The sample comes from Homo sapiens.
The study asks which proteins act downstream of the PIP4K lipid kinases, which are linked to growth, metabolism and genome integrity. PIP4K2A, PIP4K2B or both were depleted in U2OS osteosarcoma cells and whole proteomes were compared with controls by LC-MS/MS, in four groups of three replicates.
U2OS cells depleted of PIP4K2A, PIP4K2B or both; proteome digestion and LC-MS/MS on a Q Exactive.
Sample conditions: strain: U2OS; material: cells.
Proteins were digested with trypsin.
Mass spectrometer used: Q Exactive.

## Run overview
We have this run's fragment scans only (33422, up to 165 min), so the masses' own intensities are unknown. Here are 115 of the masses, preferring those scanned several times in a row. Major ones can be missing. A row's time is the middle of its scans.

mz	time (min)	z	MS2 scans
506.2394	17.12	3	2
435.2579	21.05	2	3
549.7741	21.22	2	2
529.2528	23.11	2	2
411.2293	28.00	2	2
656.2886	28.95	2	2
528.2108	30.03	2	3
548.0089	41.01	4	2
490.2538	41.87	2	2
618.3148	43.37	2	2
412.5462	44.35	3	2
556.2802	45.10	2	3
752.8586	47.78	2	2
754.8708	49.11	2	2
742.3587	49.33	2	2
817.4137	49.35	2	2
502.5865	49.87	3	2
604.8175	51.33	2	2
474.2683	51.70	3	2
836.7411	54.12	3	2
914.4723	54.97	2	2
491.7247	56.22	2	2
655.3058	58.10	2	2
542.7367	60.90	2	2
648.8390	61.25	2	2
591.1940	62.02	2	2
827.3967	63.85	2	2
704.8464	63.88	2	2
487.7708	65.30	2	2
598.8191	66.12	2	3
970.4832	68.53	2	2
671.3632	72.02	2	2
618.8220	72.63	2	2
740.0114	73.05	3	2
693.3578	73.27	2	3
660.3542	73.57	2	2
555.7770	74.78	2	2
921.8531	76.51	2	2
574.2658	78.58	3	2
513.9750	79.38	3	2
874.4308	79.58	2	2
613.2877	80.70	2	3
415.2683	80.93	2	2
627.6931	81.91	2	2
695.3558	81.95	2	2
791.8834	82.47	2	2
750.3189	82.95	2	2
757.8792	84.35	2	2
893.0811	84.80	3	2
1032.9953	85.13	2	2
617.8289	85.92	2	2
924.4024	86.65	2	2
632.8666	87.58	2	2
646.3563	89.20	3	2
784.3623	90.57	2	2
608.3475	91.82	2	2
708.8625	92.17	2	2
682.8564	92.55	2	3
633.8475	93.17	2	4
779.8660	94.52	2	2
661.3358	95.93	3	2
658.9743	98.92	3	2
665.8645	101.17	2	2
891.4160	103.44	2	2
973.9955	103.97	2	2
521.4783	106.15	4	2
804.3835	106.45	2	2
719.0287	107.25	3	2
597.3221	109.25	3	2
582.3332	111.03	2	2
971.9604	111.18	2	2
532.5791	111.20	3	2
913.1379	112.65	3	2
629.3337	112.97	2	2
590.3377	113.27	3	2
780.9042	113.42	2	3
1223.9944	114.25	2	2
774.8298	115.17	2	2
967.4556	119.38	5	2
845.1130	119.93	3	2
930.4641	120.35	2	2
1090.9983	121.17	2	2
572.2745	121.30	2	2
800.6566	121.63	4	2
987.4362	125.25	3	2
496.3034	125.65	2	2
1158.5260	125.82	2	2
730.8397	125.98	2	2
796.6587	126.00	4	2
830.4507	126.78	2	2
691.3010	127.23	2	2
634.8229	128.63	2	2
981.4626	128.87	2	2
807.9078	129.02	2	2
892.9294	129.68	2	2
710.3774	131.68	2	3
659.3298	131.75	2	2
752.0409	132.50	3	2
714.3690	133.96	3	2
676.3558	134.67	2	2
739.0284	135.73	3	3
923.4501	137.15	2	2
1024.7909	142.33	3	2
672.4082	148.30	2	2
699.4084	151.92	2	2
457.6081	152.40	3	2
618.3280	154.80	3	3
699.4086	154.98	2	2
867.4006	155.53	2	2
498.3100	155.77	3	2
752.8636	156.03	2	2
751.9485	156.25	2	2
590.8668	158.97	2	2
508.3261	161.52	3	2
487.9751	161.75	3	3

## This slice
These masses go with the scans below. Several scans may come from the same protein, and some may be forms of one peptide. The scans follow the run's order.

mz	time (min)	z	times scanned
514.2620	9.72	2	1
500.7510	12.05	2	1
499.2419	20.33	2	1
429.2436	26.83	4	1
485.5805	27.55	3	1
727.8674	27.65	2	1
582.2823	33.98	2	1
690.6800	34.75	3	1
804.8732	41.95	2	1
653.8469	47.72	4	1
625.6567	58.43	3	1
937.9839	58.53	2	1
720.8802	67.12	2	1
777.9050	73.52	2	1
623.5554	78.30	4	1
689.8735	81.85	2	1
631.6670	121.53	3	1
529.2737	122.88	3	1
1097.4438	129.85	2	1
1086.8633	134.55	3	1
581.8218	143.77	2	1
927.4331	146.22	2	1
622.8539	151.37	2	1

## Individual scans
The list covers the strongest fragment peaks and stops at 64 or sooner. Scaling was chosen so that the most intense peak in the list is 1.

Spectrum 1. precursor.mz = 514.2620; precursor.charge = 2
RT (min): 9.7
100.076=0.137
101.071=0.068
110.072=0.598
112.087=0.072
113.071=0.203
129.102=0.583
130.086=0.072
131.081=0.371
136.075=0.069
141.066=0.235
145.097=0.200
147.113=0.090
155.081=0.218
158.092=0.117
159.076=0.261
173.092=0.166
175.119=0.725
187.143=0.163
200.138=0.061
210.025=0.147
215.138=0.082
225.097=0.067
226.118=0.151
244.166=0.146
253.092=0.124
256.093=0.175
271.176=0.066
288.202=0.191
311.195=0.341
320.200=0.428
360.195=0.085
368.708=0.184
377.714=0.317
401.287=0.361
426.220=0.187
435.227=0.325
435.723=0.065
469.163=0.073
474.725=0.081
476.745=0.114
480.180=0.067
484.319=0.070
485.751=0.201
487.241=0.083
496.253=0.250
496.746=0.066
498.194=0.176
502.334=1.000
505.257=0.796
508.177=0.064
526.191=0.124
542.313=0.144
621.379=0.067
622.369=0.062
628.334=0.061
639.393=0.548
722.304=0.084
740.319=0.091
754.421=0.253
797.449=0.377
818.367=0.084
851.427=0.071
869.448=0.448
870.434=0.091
Ranking:
1. GTDDHTLIR (0.99)
From: Annexin A5 (ANXA5, P08758)
Peak annotations:
imm. H	110.072
imm. R-NH3	112.087
a2	131.081
b2-H2O	141.066
y1-NH3	158.092
b2	159.076
y1	175.119
int. TL-CO	187.143
int. TL	215.138
int. DH-CO	225.097
int. DH	253.092
b3-H2O	256.093
y2-NH3	271.176
y2	288.202
y5-H2O 2+	311.195
y5 2+	320.200
y6-H2O 2+	368.708
y6 2+	377.714
y3	401.287
y7-H2O 2+	426.220
y7 2+	435.227
y8-H2O 2+	476.745
y4-H2O	484.319
y8 2+	485.751
a5	498.194
y4	502.334
precursor-H2O 2+	505.257
b5-H2O	508.177
b5	526.191
y5-H2O	621.379
y5-NH3	622.369
y5	639.393
b7-H2O	722.304
b7	740.319
y6	754.421
y7	869.448

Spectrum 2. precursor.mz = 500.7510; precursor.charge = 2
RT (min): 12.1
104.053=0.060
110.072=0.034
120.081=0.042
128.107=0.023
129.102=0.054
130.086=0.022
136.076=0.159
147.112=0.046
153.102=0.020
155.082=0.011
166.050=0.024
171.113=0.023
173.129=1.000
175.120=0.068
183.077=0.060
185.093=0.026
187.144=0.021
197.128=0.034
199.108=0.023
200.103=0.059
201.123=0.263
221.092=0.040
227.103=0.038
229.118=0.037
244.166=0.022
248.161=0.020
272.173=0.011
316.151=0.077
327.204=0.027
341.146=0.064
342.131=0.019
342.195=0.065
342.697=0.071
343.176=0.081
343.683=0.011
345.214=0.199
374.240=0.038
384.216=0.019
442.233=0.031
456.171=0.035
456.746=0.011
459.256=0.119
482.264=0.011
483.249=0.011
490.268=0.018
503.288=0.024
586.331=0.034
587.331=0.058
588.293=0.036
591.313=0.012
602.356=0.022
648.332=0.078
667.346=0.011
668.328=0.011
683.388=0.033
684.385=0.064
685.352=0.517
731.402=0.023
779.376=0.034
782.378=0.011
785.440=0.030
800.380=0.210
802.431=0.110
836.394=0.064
Ranking:
1. SLDPENPTK (0.99)
From: Large ribosomal subunit protein uL22 (RPL17, P18621)
Peak annotations:
y1-H2O	129.102
y1-NH3	130.086
y1	147.112
int. PT-CO	171.113
a2	173.129
int. PT	199.108
b2	201.123
int. PE	227.103
int. LD	229.118
y2	248.161
b3	316.151
y3-H2O	327.204
int. PEN	341.146
int. DPE	342.131
y6 2+	343.176
y3	345.214
y4-NH3	442.233
int. DPEN	456.171
y4	459.256
y5	588.293
y6-H2O	667.346
y6-NH3	668.328
y6	685.352
y7	800.380

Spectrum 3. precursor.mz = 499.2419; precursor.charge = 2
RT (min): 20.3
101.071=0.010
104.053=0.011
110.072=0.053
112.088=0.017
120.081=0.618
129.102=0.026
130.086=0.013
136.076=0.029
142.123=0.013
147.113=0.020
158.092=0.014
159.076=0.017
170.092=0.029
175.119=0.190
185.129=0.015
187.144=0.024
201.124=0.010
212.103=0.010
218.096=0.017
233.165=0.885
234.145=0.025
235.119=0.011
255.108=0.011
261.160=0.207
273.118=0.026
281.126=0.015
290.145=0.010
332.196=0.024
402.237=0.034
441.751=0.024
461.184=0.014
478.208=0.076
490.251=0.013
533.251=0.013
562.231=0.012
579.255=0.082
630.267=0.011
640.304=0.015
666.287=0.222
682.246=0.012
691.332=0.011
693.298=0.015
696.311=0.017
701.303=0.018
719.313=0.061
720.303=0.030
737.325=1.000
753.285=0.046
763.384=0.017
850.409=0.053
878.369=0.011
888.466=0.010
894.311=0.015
Ranking:
1. FIASTGMDR (0.99)
From: Pre-mRNA-processing factor 19 (PRPF19, Q9UMS4)
Peak annotations:
imm. M	104.053
imm. R-NH3	112.088
imm. F	120.081
y1-NH3	158.092
int. AS	159.076
y1	175.119
int. IA	185.129
a2	233.165
b2	261.160
y2-NH3	273.118
y5-H2O 2+	281.126
y2	290.145
b3	332.196
y4-NH3	461.184
y4	478.208
y5-NH3	562.231
y5	579.255
y6	666.287
y7-H2O	719.313
y7-NH3	720.303
y7	737.325
y8	850.409

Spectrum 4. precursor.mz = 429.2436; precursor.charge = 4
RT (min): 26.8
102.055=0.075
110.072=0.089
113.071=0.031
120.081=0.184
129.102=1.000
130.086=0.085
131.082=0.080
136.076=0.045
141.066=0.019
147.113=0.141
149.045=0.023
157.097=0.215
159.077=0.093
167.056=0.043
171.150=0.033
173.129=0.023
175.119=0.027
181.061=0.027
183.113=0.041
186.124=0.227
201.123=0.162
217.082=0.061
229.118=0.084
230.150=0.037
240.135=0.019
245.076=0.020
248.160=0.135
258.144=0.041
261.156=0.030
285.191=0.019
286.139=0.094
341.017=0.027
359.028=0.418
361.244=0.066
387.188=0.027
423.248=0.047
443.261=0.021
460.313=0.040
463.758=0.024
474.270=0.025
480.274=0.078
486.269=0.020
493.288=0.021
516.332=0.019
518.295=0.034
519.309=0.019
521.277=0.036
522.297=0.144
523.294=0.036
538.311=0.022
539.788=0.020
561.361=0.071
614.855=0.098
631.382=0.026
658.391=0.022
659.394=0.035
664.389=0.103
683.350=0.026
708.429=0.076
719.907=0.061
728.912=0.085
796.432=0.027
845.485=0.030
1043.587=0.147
Ranking:
1. TGVEVGKPTHFTVLTK (0.99)
From: Filamin-C (FLNC, Q14315)
Peak annotations:
imm. E	102.055
imm. H	110.072
imm. F	120.081
y1-H2O	129.102
y1-NH3	130.086
a2	131.082
b2-H2O	141.066
y1	147.113
b2	159.077
a3	230.150
b3-H2O	240.135
y2	248.160
b3	258.144
int. VGK	285.191
int. GVE	286.139
y3	361.244
b4	387.188
y7 2+	423.248
y12 3+	443.261
y4	460.313
y9 2+	522.297
y15 3+	538.311
y5	561.361
y11 2+	614.855
y12 2+	664.389
int. PTHFTV	683.350
y6	708.429
y13-H2O 2+	719.907
y13 2+	728.912
y7	845.485
y9	1043.587

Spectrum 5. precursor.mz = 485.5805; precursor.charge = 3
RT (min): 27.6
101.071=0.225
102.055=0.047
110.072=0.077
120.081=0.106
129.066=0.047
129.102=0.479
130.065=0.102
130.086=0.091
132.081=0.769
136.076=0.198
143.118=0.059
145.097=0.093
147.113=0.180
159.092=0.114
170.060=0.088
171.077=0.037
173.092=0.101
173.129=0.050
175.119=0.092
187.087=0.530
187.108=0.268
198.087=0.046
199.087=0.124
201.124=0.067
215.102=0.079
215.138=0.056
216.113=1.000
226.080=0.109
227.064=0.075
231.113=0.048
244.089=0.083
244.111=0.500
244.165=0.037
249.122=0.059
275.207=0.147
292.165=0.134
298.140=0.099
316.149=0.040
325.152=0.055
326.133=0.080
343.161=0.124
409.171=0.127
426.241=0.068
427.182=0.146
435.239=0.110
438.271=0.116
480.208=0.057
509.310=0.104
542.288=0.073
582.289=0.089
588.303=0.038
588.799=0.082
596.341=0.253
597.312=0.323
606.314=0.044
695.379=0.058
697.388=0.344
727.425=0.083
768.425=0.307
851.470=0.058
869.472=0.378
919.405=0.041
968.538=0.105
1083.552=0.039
Ranking:
1. GWQDVTATSAYKK (0.99)
From: Tumor protein D52 (TPD52, P55327)
Peak annotations:
imm. Q	101.071
y1-H2O	129.102
y1-NH3	130.086
imm. Y	136.076
int. TA-CO	145.097
y1	147.113
imm. W	159.092
int. TA	173.092
int. VT-CO	173.129
int. DV-CO	187.108
int. VT	201.124
int. DV	215.102
a2	216.113
b2	244.111
y2	275.207
int. YK	292.165
int. DVT-H2O	298.140
int. DVT	316.149
int. QDV	343.161
y8 2+	435.239
y3	438.271
y4	509.310
y10 2+	542.288
y5	596.341
y11-H2O 2+	597.312
y11 2+	606.314
y6	697.388
y7	768.425
y8-H2O	851.470
y8	869.472
y9	968.538

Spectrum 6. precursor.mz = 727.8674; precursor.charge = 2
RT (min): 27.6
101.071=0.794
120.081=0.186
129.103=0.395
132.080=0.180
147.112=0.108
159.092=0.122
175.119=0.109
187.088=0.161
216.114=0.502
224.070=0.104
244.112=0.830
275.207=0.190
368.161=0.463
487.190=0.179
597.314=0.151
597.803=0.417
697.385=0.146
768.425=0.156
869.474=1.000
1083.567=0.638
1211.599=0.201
The same neutral mass as scan 5, at another charge and at about the same time. Shared peaks include that scan's b2, y1, y2, y6, y7 and y8.
Ranking:
1. GWQDVTATSAYKK (0.99)
From: Tumor protein D52 (TPD52, P55327)
Peak annotations:
imm. Q	101.071
y1-H2O	129.103
y1	147.112
imm. W	159.092
a2	216.114
b2	244.112
y2	275.207
b4	487.190
y11-H2O 2+	597.314
y11-NH3 2+	597.803
y6	697.385
y7	768.425
y8	869.474
y10	1083.567

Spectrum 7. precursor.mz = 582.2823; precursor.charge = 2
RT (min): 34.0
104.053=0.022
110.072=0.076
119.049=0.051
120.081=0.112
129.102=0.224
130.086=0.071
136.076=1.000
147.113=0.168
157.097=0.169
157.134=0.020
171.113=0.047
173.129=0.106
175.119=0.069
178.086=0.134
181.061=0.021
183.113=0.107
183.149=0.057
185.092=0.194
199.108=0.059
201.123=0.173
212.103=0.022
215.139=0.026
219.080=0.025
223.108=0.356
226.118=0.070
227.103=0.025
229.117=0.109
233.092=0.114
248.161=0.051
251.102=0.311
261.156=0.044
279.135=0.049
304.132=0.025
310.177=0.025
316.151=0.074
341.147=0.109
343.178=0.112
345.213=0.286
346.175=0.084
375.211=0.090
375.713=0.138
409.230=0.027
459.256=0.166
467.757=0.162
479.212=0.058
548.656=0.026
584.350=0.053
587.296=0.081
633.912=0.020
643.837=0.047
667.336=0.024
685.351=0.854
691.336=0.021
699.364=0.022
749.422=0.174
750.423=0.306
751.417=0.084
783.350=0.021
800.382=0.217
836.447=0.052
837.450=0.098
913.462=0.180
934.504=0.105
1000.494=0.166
Compared with scan 2, the neutral mass is about 163.06 Da heavier. The peaks in common include scan 2's y1, y2, y3, y4, y6, y6 2+ and y7. Moved by the same mass: that scan's b3 to 479.212 (b4 here).
Ranking:
1. YSLDPENPTK (0.99)
From: Large ribosomal subunit protein uL22 (RPL17, P18621)
Peak annotations:
y1-H2O	129.102
y1-NH3	130.086
imm. Y	136.076
y1	147.113
int. PT-CO	171.113
int. SL-CO	173.129
int. SL-H2O	183.113
int. PT	199.108
int. SL	201.123
int. NP	212.103
a2	223.108
int. PE	227.103
int. LD	229.117
b2-H2O	233.092
y2	248.161
b2	251.102
int. SLD	316.151
int. PEN	341.147
y6 2+	343.178
y3	345.213
b3-H2O	346.175
y4	459.256
b4	479.212
y6-H2O	667.336
y6	685.351
y7-NH3	783.350
y7	800.382
y8	913.462
y9	1000.494

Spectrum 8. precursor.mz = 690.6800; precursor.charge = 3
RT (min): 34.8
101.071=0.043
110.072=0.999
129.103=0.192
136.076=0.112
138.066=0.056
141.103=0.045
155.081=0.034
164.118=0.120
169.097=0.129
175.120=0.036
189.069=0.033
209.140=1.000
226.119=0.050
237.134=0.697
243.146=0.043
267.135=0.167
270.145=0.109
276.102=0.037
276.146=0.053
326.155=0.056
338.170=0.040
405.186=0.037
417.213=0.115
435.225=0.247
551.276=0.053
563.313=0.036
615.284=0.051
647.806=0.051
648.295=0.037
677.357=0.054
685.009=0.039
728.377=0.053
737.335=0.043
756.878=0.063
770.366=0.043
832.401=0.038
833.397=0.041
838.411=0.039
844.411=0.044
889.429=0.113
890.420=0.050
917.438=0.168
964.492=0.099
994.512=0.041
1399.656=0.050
Ranking:
1. HVSAYGPGLSHGMVNKPATF (0.99)
From: Filamin-C (FLNC, Q14315)
Peak annotations:
imm. H	110.072
imm. Y	136.076
int. PA-CO	141.103
int. GP	155.081
int. PA	169.097
int. GM	189.069
a2	209.140
b2	237.134
int. NK	243.146
y2	267.135
int. PAT	270.145
y3	338.170
y4-H2O	417.213
y4	435.225
y10 2+	551.276
y5	563.313
b6	615.284
b13 2+	647.806
y6	677.357
precursor-NH3 3+	685.009
y14 2+	728.377
y15 2+	756.878
y16 2+	838.411
y18 2+	917.438
y9	964.492

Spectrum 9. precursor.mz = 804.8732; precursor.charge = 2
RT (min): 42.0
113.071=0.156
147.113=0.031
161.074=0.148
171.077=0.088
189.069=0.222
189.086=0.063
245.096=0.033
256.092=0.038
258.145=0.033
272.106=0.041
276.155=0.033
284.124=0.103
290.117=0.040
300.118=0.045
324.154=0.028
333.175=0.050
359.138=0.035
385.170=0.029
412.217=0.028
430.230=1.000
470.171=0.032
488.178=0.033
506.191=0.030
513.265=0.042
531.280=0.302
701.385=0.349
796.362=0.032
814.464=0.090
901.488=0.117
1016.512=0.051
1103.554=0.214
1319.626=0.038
Ranking:
1. GMTSESDSIGLTPGEK (0.99)
From: DNA mismatch repair protein Msh6 (MSH6, P52701)
Peak annotations:
y1	147.113
a2	161.074
int. TS-H2O	171.077
b2	189.069
int. TS	189.086
y2-H2O	258.145
b3-H2O	272.106
y2	276.155
int. PGE	284.124
b3	290.117
y3	333.175
b4-H2O	359.138
int. TPGE	385.170
y4-H2O	412.217
y4	430.230
b5-H2O	488.178
b5	506.191
y5-H2O	513.265
y5	531.280
y7	701.385
precursor-NH3 2+	796.362
y8	814.464
y9	901.488
y10	1016.512
y11	1103.554
y13	1319.626

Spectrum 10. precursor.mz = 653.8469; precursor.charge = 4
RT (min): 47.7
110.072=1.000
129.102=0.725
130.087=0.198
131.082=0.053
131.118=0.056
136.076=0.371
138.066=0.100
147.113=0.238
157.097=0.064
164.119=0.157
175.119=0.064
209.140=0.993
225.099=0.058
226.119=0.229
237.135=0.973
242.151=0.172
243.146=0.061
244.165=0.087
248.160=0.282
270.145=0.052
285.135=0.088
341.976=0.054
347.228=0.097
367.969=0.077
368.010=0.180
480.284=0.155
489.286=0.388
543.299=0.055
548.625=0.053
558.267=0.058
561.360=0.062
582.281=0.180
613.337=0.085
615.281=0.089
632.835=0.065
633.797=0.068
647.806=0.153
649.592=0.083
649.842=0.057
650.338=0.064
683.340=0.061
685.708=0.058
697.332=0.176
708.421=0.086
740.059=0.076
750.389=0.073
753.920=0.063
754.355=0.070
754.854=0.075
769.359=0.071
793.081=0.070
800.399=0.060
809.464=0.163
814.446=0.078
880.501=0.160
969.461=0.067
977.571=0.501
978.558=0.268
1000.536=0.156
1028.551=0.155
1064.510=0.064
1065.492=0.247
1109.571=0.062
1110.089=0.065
Relative to scan 8, the neutral mass is about 542.34 Da heavier. Shared peaks include that scan's b2, b6 and b13 2+. Shifted by that mass, divided by the ion's charge: scan 8's y2 to 809.464 (y7 here), y3 to 880.501 (y8 here), y4 to 977.571 (y9 here), y16 2+ to 1109.571 (y21 2+ here).
Ranking:
1. HVSAYGPGLSHGMVNKPATFTIVTK (0.99)
From: Filamin-C (FLNC, Q14315)
Peak annotations:
imm. H	110.072
y1-H2O	129.102
y1-NH3	130.087
imm. Y	136.076
y1	147.113
a2	209.140
int. SH	225.099
b2	237.135
int. NK	243.146
y2	248.160
int. PAT	270.145
y3	347.228
y9-H2O 2+	480.284
y9 2+	489.286
b5	558.267
y5	561.360
b12 2+	582.281
b6	615.281
b13 2+	647.806
precursor-NH3 4+	649.592
precursor-NH3 4+ 13C	649.842
y20 3+	685.708
b14 2+	697.332
y6	708.421
y21 3+	740.059
y14 2+	753.920
b15 2+	754.355
b15 2+ 13C	754.854
b8	769.359
y7	809.464
y8	880.501
b10	969.461
y9	977.571
y21 2+	1109.571

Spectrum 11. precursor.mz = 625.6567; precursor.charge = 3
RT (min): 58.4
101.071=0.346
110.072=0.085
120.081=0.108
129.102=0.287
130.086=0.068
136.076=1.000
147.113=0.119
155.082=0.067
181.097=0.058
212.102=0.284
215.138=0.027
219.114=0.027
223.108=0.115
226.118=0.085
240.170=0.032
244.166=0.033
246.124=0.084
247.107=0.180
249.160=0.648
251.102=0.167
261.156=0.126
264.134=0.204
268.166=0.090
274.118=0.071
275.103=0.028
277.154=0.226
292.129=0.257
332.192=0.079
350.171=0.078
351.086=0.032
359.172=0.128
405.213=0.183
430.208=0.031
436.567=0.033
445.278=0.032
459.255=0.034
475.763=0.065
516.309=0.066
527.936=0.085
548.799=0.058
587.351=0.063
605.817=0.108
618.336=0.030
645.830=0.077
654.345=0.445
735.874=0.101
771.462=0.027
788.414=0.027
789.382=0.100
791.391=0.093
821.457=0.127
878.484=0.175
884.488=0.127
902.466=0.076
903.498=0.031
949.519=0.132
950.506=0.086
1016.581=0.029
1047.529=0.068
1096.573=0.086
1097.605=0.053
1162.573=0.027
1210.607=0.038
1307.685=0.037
Ranking:
1. LYQYPNFAGPHAALANK (0.99)
From: Eukaryotic translation initiation factor 2A (EIF2A, Q9BY44)
Peak annotations:
imm. Q	101.071
imm. H	110.072
imm. F	120.081
y1-H2O	129.102
y1-NH3	130.086
imm. Y	136.076
y1	147.113
int. GP	155.082
int. PN	212.102
int. FA	219.114
int. AGP	226.118
a2	249.160
y2	261.156
int. YQ-CO	264.134
b2	277.154
int. YQ	292.129
y3	332.192
int. PNF	359.172
b3	405.213
int. PNFA	430.208
y4	445.278
y5	516.309
y11 2+	548.799
y6	587.351
y12 2+	605.817
y13-NH3 2+	645.830
y13 2+	654.345
y14 2+	735.874
y15-NH3 2+	791.391
y8	821.457
y9	878.484
y10	949.519
y13	1307.685

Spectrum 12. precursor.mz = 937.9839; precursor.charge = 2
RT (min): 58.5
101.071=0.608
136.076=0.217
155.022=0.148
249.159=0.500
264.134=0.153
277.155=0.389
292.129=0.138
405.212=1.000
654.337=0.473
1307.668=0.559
Same neutral mass as scan 11, at another charge and at about the same time. Recurring here: that scan's b2, b3, y13 and y13 2+.
Ranking:
1. LYQYPNFAGPHAALANK (0.60)
From: Eukaryotic translation initiation factor 2A (EIF2A, Q9BY44), if the peptide is right
Peak annotations:
imm. Q	101.071
imm. Y	136.076
a2	249.159
int. YQ-CO	264.134
b2	277.155
int. YQ	292.129
b3	405.212
y13 2+	654.337
y13	1307.668

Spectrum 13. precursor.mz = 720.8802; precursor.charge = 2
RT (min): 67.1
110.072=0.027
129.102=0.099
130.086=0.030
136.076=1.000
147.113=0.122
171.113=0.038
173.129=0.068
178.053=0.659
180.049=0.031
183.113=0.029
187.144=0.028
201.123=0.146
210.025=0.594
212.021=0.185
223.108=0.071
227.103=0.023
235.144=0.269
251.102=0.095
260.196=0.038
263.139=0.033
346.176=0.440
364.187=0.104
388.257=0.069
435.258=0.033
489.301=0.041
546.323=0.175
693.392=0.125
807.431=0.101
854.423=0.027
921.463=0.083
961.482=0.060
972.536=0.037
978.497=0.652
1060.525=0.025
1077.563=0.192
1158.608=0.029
Ranking:
1. LSYVGNNFGTGALK (0.99)
From: DNA-directed RNA polymerase I subunit RPA49 (POLR1E, Q9GZS1)
Peak annotations:
y1-H2O	129.102
y1-NH3	130.086
imm. Y	136.076
y1	147.113
a2	173.129
b2-H2O	183.113
b2	201.123
int. SY-CO	223.108
int. YV-CO	235.144
int. SY	251.102
y2	260.196
int. YV	263.139
b3-H2O	346.176
b3	364.187
y4	388.257
y5	489.301
y6	546.323
y7	693.392
y8	807.431
y10	978.497
y11	1077.563

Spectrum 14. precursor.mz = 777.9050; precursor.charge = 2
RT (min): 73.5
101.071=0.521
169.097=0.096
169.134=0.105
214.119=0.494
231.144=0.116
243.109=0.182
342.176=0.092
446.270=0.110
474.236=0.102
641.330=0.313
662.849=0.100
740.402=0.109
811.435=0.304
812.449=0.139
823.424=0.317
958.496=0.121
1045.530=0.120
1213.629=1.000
Ranking:
1. VNQPASFAVQLN(-17.03)GAR (0.45)
2. VNQPASFAVQ(-17.03)LNGAR (0.25)
From: Filamin-C (FLNC, Q14315), if the peptide is right
Peak annotations for the leading candidate:
imm. Q	101.071
int. PA	169.097
b2	214.119
int. NQ	243.109
b3	342.176
y6	641.330
y7	740.402
y8	811.435
y9	958.496
y10	1045.530
y12	1213.629

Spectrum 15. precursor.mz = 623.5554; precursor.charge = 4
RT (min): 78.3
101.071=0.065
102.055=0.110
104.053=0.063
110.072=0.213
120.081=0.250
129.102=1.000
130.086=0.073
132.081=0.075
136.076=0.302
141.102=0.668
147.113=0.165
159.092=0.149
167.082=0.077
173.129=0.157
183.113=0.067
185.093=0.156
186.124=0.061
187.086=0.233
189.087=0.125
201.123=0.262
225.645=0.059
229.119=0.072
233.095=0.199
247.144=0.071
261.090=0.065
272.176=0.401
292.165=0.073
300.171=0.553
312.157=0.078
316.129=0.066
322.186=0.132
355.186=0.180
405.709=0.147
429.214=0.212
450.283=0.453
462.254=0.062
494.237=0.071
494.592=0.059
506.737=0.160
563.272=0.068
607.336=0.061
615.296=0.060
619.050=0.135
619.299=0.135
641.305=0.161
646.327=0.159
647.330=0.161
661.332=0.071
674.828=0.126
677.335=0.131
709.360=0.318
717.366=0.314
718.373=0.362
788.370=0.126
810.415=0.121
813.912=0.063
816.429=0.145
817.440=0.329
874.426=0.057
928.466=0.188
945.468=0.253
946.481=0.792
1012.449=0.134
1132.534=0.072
Ranking: unidentified

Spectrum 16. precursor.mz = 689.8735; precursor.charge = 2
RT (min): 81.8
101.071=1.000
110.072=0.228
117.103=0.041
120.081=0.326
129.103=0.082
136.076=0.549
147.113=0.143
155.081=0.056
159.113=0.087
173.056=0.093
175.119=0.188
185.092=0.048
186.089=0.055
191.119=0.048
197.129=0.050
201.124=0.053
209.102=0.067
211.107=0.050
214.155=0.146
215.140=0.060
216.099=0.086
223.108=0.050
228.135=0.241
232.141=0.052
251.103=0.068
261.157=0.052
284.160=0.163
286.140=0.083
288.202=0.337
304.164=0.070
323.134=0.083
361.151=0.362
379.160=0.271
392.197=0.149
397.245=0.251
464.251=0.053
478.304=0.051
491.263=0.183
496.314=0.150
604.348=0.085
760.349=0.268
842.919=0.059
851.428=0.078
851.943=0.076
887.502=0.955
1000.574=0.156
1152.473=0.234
Ranking:
1. YSQIPSVLVMNK (0.99)
From: GTPase Era, mitochondrial (ERAL1, O75616)
Peak annotations:
imm. Q	101.071
y1-H2O	129.103
imm. Y	136.076
y1	147.113
a2	223.108
b2	251.103
y2	261.157
int. PSV	284.160
b3-H2O	361.151
b3	379.160
y3	392.197
int. IPSV	397.245
y4	491.263
int. PSVLV	496.314
y5	604.348
y8	887.502
y9	1000.574

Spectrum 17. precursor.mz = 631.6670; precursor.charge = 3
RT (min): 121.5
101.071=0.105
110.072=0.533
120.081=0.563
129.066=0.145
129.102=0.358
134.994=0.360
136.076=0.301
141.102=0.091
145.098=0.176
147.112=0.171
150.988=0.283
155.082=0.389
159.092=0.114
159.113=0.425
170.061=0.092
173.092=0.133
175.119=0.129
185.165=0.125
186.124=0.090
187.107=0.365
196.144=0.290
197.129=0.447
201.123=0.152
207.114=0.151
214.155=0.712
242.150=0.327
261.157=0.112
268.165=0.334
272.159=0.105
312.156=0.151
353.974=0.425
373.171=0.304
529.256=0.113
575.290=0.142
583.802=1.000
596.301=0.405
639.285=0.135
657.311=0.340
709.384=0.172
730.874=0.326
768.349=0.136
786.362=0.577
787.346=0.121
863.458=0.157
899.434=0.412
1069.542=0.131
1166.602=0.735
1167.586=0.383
Ranking:
1. QISVADLPGLIEGAHMNK (0.99)
From: GTP-binding protein 10 (GTPBP10, A4D1E9)
Peak annotations:
a1	101.071
imm. H	110.072
int. GA	129.066
y1-H2O	129.102
y1	147.112
int. PG	155.082
int. SV-CO	159.113
int. SV	187.107
int. IS	201.123
a2	214.155
b2	242.150
y2	261.157
int. LPG	268.165
b3-NH3	312.156
int. SVAD	373.171
y4	529.256
y11-NH3 2+	575.290
y11 2+	583.802
b6-H2O	596.301
y6	657.311
b7-H2O	709.384
y7-H2O	768.349
y7	786.362
b9-H2O	863.458
y8	899.434
y10	1069.542
y11	1166.602

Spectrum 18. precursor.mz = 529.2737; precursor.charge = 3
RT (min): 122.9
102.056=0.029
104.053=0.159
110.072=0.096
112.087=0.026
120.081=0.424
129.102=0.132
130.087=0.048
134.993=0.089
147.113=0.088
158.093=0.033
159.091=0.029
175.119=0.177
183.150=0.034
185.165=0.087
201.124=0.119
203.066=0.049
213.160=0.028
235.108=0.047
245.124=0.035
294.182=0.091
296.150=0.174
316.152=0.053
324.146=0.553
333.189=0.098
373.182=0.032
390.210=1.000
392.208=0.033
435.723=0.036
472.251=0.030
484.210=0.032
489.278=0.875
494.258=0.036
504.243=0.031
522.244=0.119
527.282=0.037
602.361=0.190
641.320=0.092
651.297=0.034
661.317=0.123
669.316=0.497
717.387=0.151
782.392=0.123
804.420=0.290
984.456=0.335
Ranking:
1. HWPTFISDIVGASR (0.99)
From: Exportin-1 (XPO1, O14980)
Peak annotations:
imm. H	110.072
imm. R-NH3	112.087
imm. F	120.081
y1-NH3	158.093
imm. W	159.091
y1	175.119
int. IV-CO	185.165
int. IS	201.124
int. SD	203.066
int. IV	213.160
y2-NH3	245.124
a2	296.150
int. ISD	316.152
b2	324.146
y3	333.189
y4-NH3	373.182
y4	390.210
y5-NH3	472.251
y5	489.278
b4	522.244
y6	602.361
a5	641.320
int. PTFISD	661.317
b5	669.316
y7	717.387
b6	782.392
y8	804.420
b8	984.456

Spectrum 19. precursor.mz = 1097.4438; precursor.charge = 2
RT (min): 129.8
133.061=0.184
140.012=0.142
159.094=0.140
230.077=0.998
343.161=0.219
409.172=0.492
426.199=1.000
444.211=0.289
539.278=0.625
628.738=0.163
Ranking:
1. DNLTLWTSDQQDDDGGEGNN (0.60)
From: 14-3-3 protein gamma (YWHAG, P61981), if the peptide is right
Peak annotations:
y1	133.061
imm. W	159.094
b2	230.077
b3	343.161
b4-H2O	426.199
b4	444.211
b5-H2O	539.278

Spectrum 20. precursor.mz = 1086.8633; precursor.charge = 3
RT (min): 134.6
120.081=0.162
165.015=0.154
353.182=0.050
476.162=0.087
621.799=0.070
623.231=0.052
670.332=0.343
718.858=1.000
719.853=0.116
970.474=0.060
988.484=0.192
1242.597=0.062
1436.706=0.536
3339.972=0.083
Ranking:
1. AHSDTWMVVLDPMKPGGPFEVM(+15.99)AQQTLEK (0.55)
From: Sialate O-acetylesterase (SIAE, Q9HAT2), if the peptide is right
Peak annotations:
imm. F	120.081
y11 2+	670.332
y12 2+	718.858
y26 3+	988.484
y12	1436.706

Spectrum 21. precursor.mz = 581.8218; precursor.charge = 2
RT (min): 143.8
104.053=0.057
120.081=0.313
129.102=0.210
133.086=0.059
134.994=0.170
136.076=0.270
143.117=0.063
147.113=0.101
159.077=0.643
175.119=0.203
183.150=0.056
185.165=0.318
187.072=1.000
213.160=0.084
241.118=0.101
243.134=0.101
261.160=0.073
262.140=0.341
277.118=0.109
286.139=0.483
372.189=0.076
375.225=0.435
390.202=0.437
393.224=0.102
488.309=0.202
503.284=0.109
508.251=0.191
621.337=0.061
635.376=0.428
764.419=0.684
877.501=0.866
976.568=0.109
Ranking:
1. DAVIEFLLDK (0.99)
From: Replication termination factor 2 (RTF2, Q9BY42)
Peak annotations:
imm. F	120.081
y1-H2O	129.102
y1	147.113
a2	159.077
int. VI-CO	185.165
b2	187.072
int. VI	213.160
int. IE	243.134
int. FL	261.160
y2	262.140
int. EF	277.118
b3	286.139
int. IEF-H2O	372.189
y3	375.225
int. IEF	390.202
y4	488.309
int. IEFL	503.284
y5	635.376
y6	764.419
y7	877.501
y8	976.568

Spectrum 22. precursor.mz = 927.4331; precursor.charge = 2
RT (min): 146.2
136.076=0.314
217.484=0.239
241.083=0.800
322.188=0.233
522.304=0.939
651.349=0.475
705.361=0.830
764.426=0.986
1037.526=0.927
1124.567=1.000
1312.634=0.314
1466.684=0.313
Ranking:
1. EEEGPSTSC(+57.02)ILESLFR (0.99)
From: Melanoma-associated antigen 1 (MAGEA1, P43355)
Peak annotations:
b2-H2O	241.083
y2	322.188
y4	522.304
y5	651.349
y12 2+	705.361
y6	764.426
y8	1037.526
y9	1124.567
y11	1312.634

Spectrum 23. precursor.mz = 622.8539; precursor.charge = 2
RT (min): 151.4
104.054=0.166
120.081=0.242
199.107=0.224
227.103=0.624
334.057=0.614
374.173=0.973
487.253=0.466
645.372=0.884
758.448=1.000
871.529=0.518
Ranking:
1. VTTQGLLDGRGK (0.60)
From: C-C chemokine receptor type 2 (CCR2, P41597), if the peptide is right
Peak annotations:
b5	487.253
y6	645.372
y7	758.448

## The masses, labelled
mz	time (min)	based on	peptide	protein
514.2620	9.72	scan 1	GTDDHTLIR	ANXA5
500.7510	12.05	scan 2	SLDPENPTK	RPL17
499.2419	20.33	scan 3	FIASTGMDR	PRPF19
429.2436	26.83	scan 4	TGVEVGKPTHFTVLTK	FLNC
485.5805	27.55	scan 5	GWQDVTATSAYKK	TPD52
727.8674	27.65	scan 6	GWQDVTATSAYKK	TPD52
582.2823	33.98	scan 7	YSLDPENPTK	RPL17
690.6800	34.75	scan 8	HVSAYGPGLSHGMVNKPATF	FLNC
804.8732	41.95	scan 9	GMTSESDSIGLTPGEK	MSH6
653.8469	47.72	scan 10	HVSAYGPGLSHGMVNKPATFTIVTK	FLNC
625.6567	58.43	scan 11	LYQYPNFAGPHAALANK	EIF2A
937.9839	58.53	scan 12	LYQYPNFAGPHAALANK (uncertain)	EIF2A, if the peptide is right
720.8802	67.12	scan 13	LSYVGNNFGTGALK	POLR1E
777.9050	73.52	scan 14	VNQPASFAVQLN(-17.03)GAR (only a guess)	FLNC, if the peptide is right
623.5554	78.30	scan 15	not assigned	-
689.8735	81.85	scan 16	YSQIPSVLVMNK	ERAL1
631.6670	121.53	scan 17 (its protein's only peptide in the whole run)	QISVADLPGLIEGAHMNK	GTPBP10 (rests on one peptide)
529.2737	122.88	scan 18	HWPTFISDIVGASR	XPO1
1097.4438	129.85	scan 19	DNLTLWTSDQQDDDGGEGNN (uncertain)	YWHAG, if the peptide is right
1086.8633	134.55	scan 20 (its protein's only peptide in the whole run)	AHSDTWMVVLDPMKPGGPFEVM(+15.99)AQQTLEK (uncertain)	SIAE, if the peptide is right (rests on one peptide)
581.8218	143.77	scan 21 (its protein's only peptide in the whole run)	DAVIEFLLDK	RTF2 (rests on one peptide)
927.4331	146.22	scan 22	EEEGPSTSC(+57.02)ILESLFR	MAGEA1
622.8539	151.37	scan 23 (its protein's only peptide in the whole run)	VTTQGLLDGRGK (uncertain)	CCR2, if the peptide is right (rests on one peptide)

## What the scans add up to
- Scans 2 and 7: 2 peptides of Large ribosomal subunit protein uL22 (RPL17, P18621). These scans cover residues 4-13 of its 184 residues.
- Scans 4, 8 and 10: 3 peptides of Filamin-C (FLNC, Q14315). These scans cover residues 880-895 and 1861-1885 of its 2725 residues. Scan 14 may belong here too.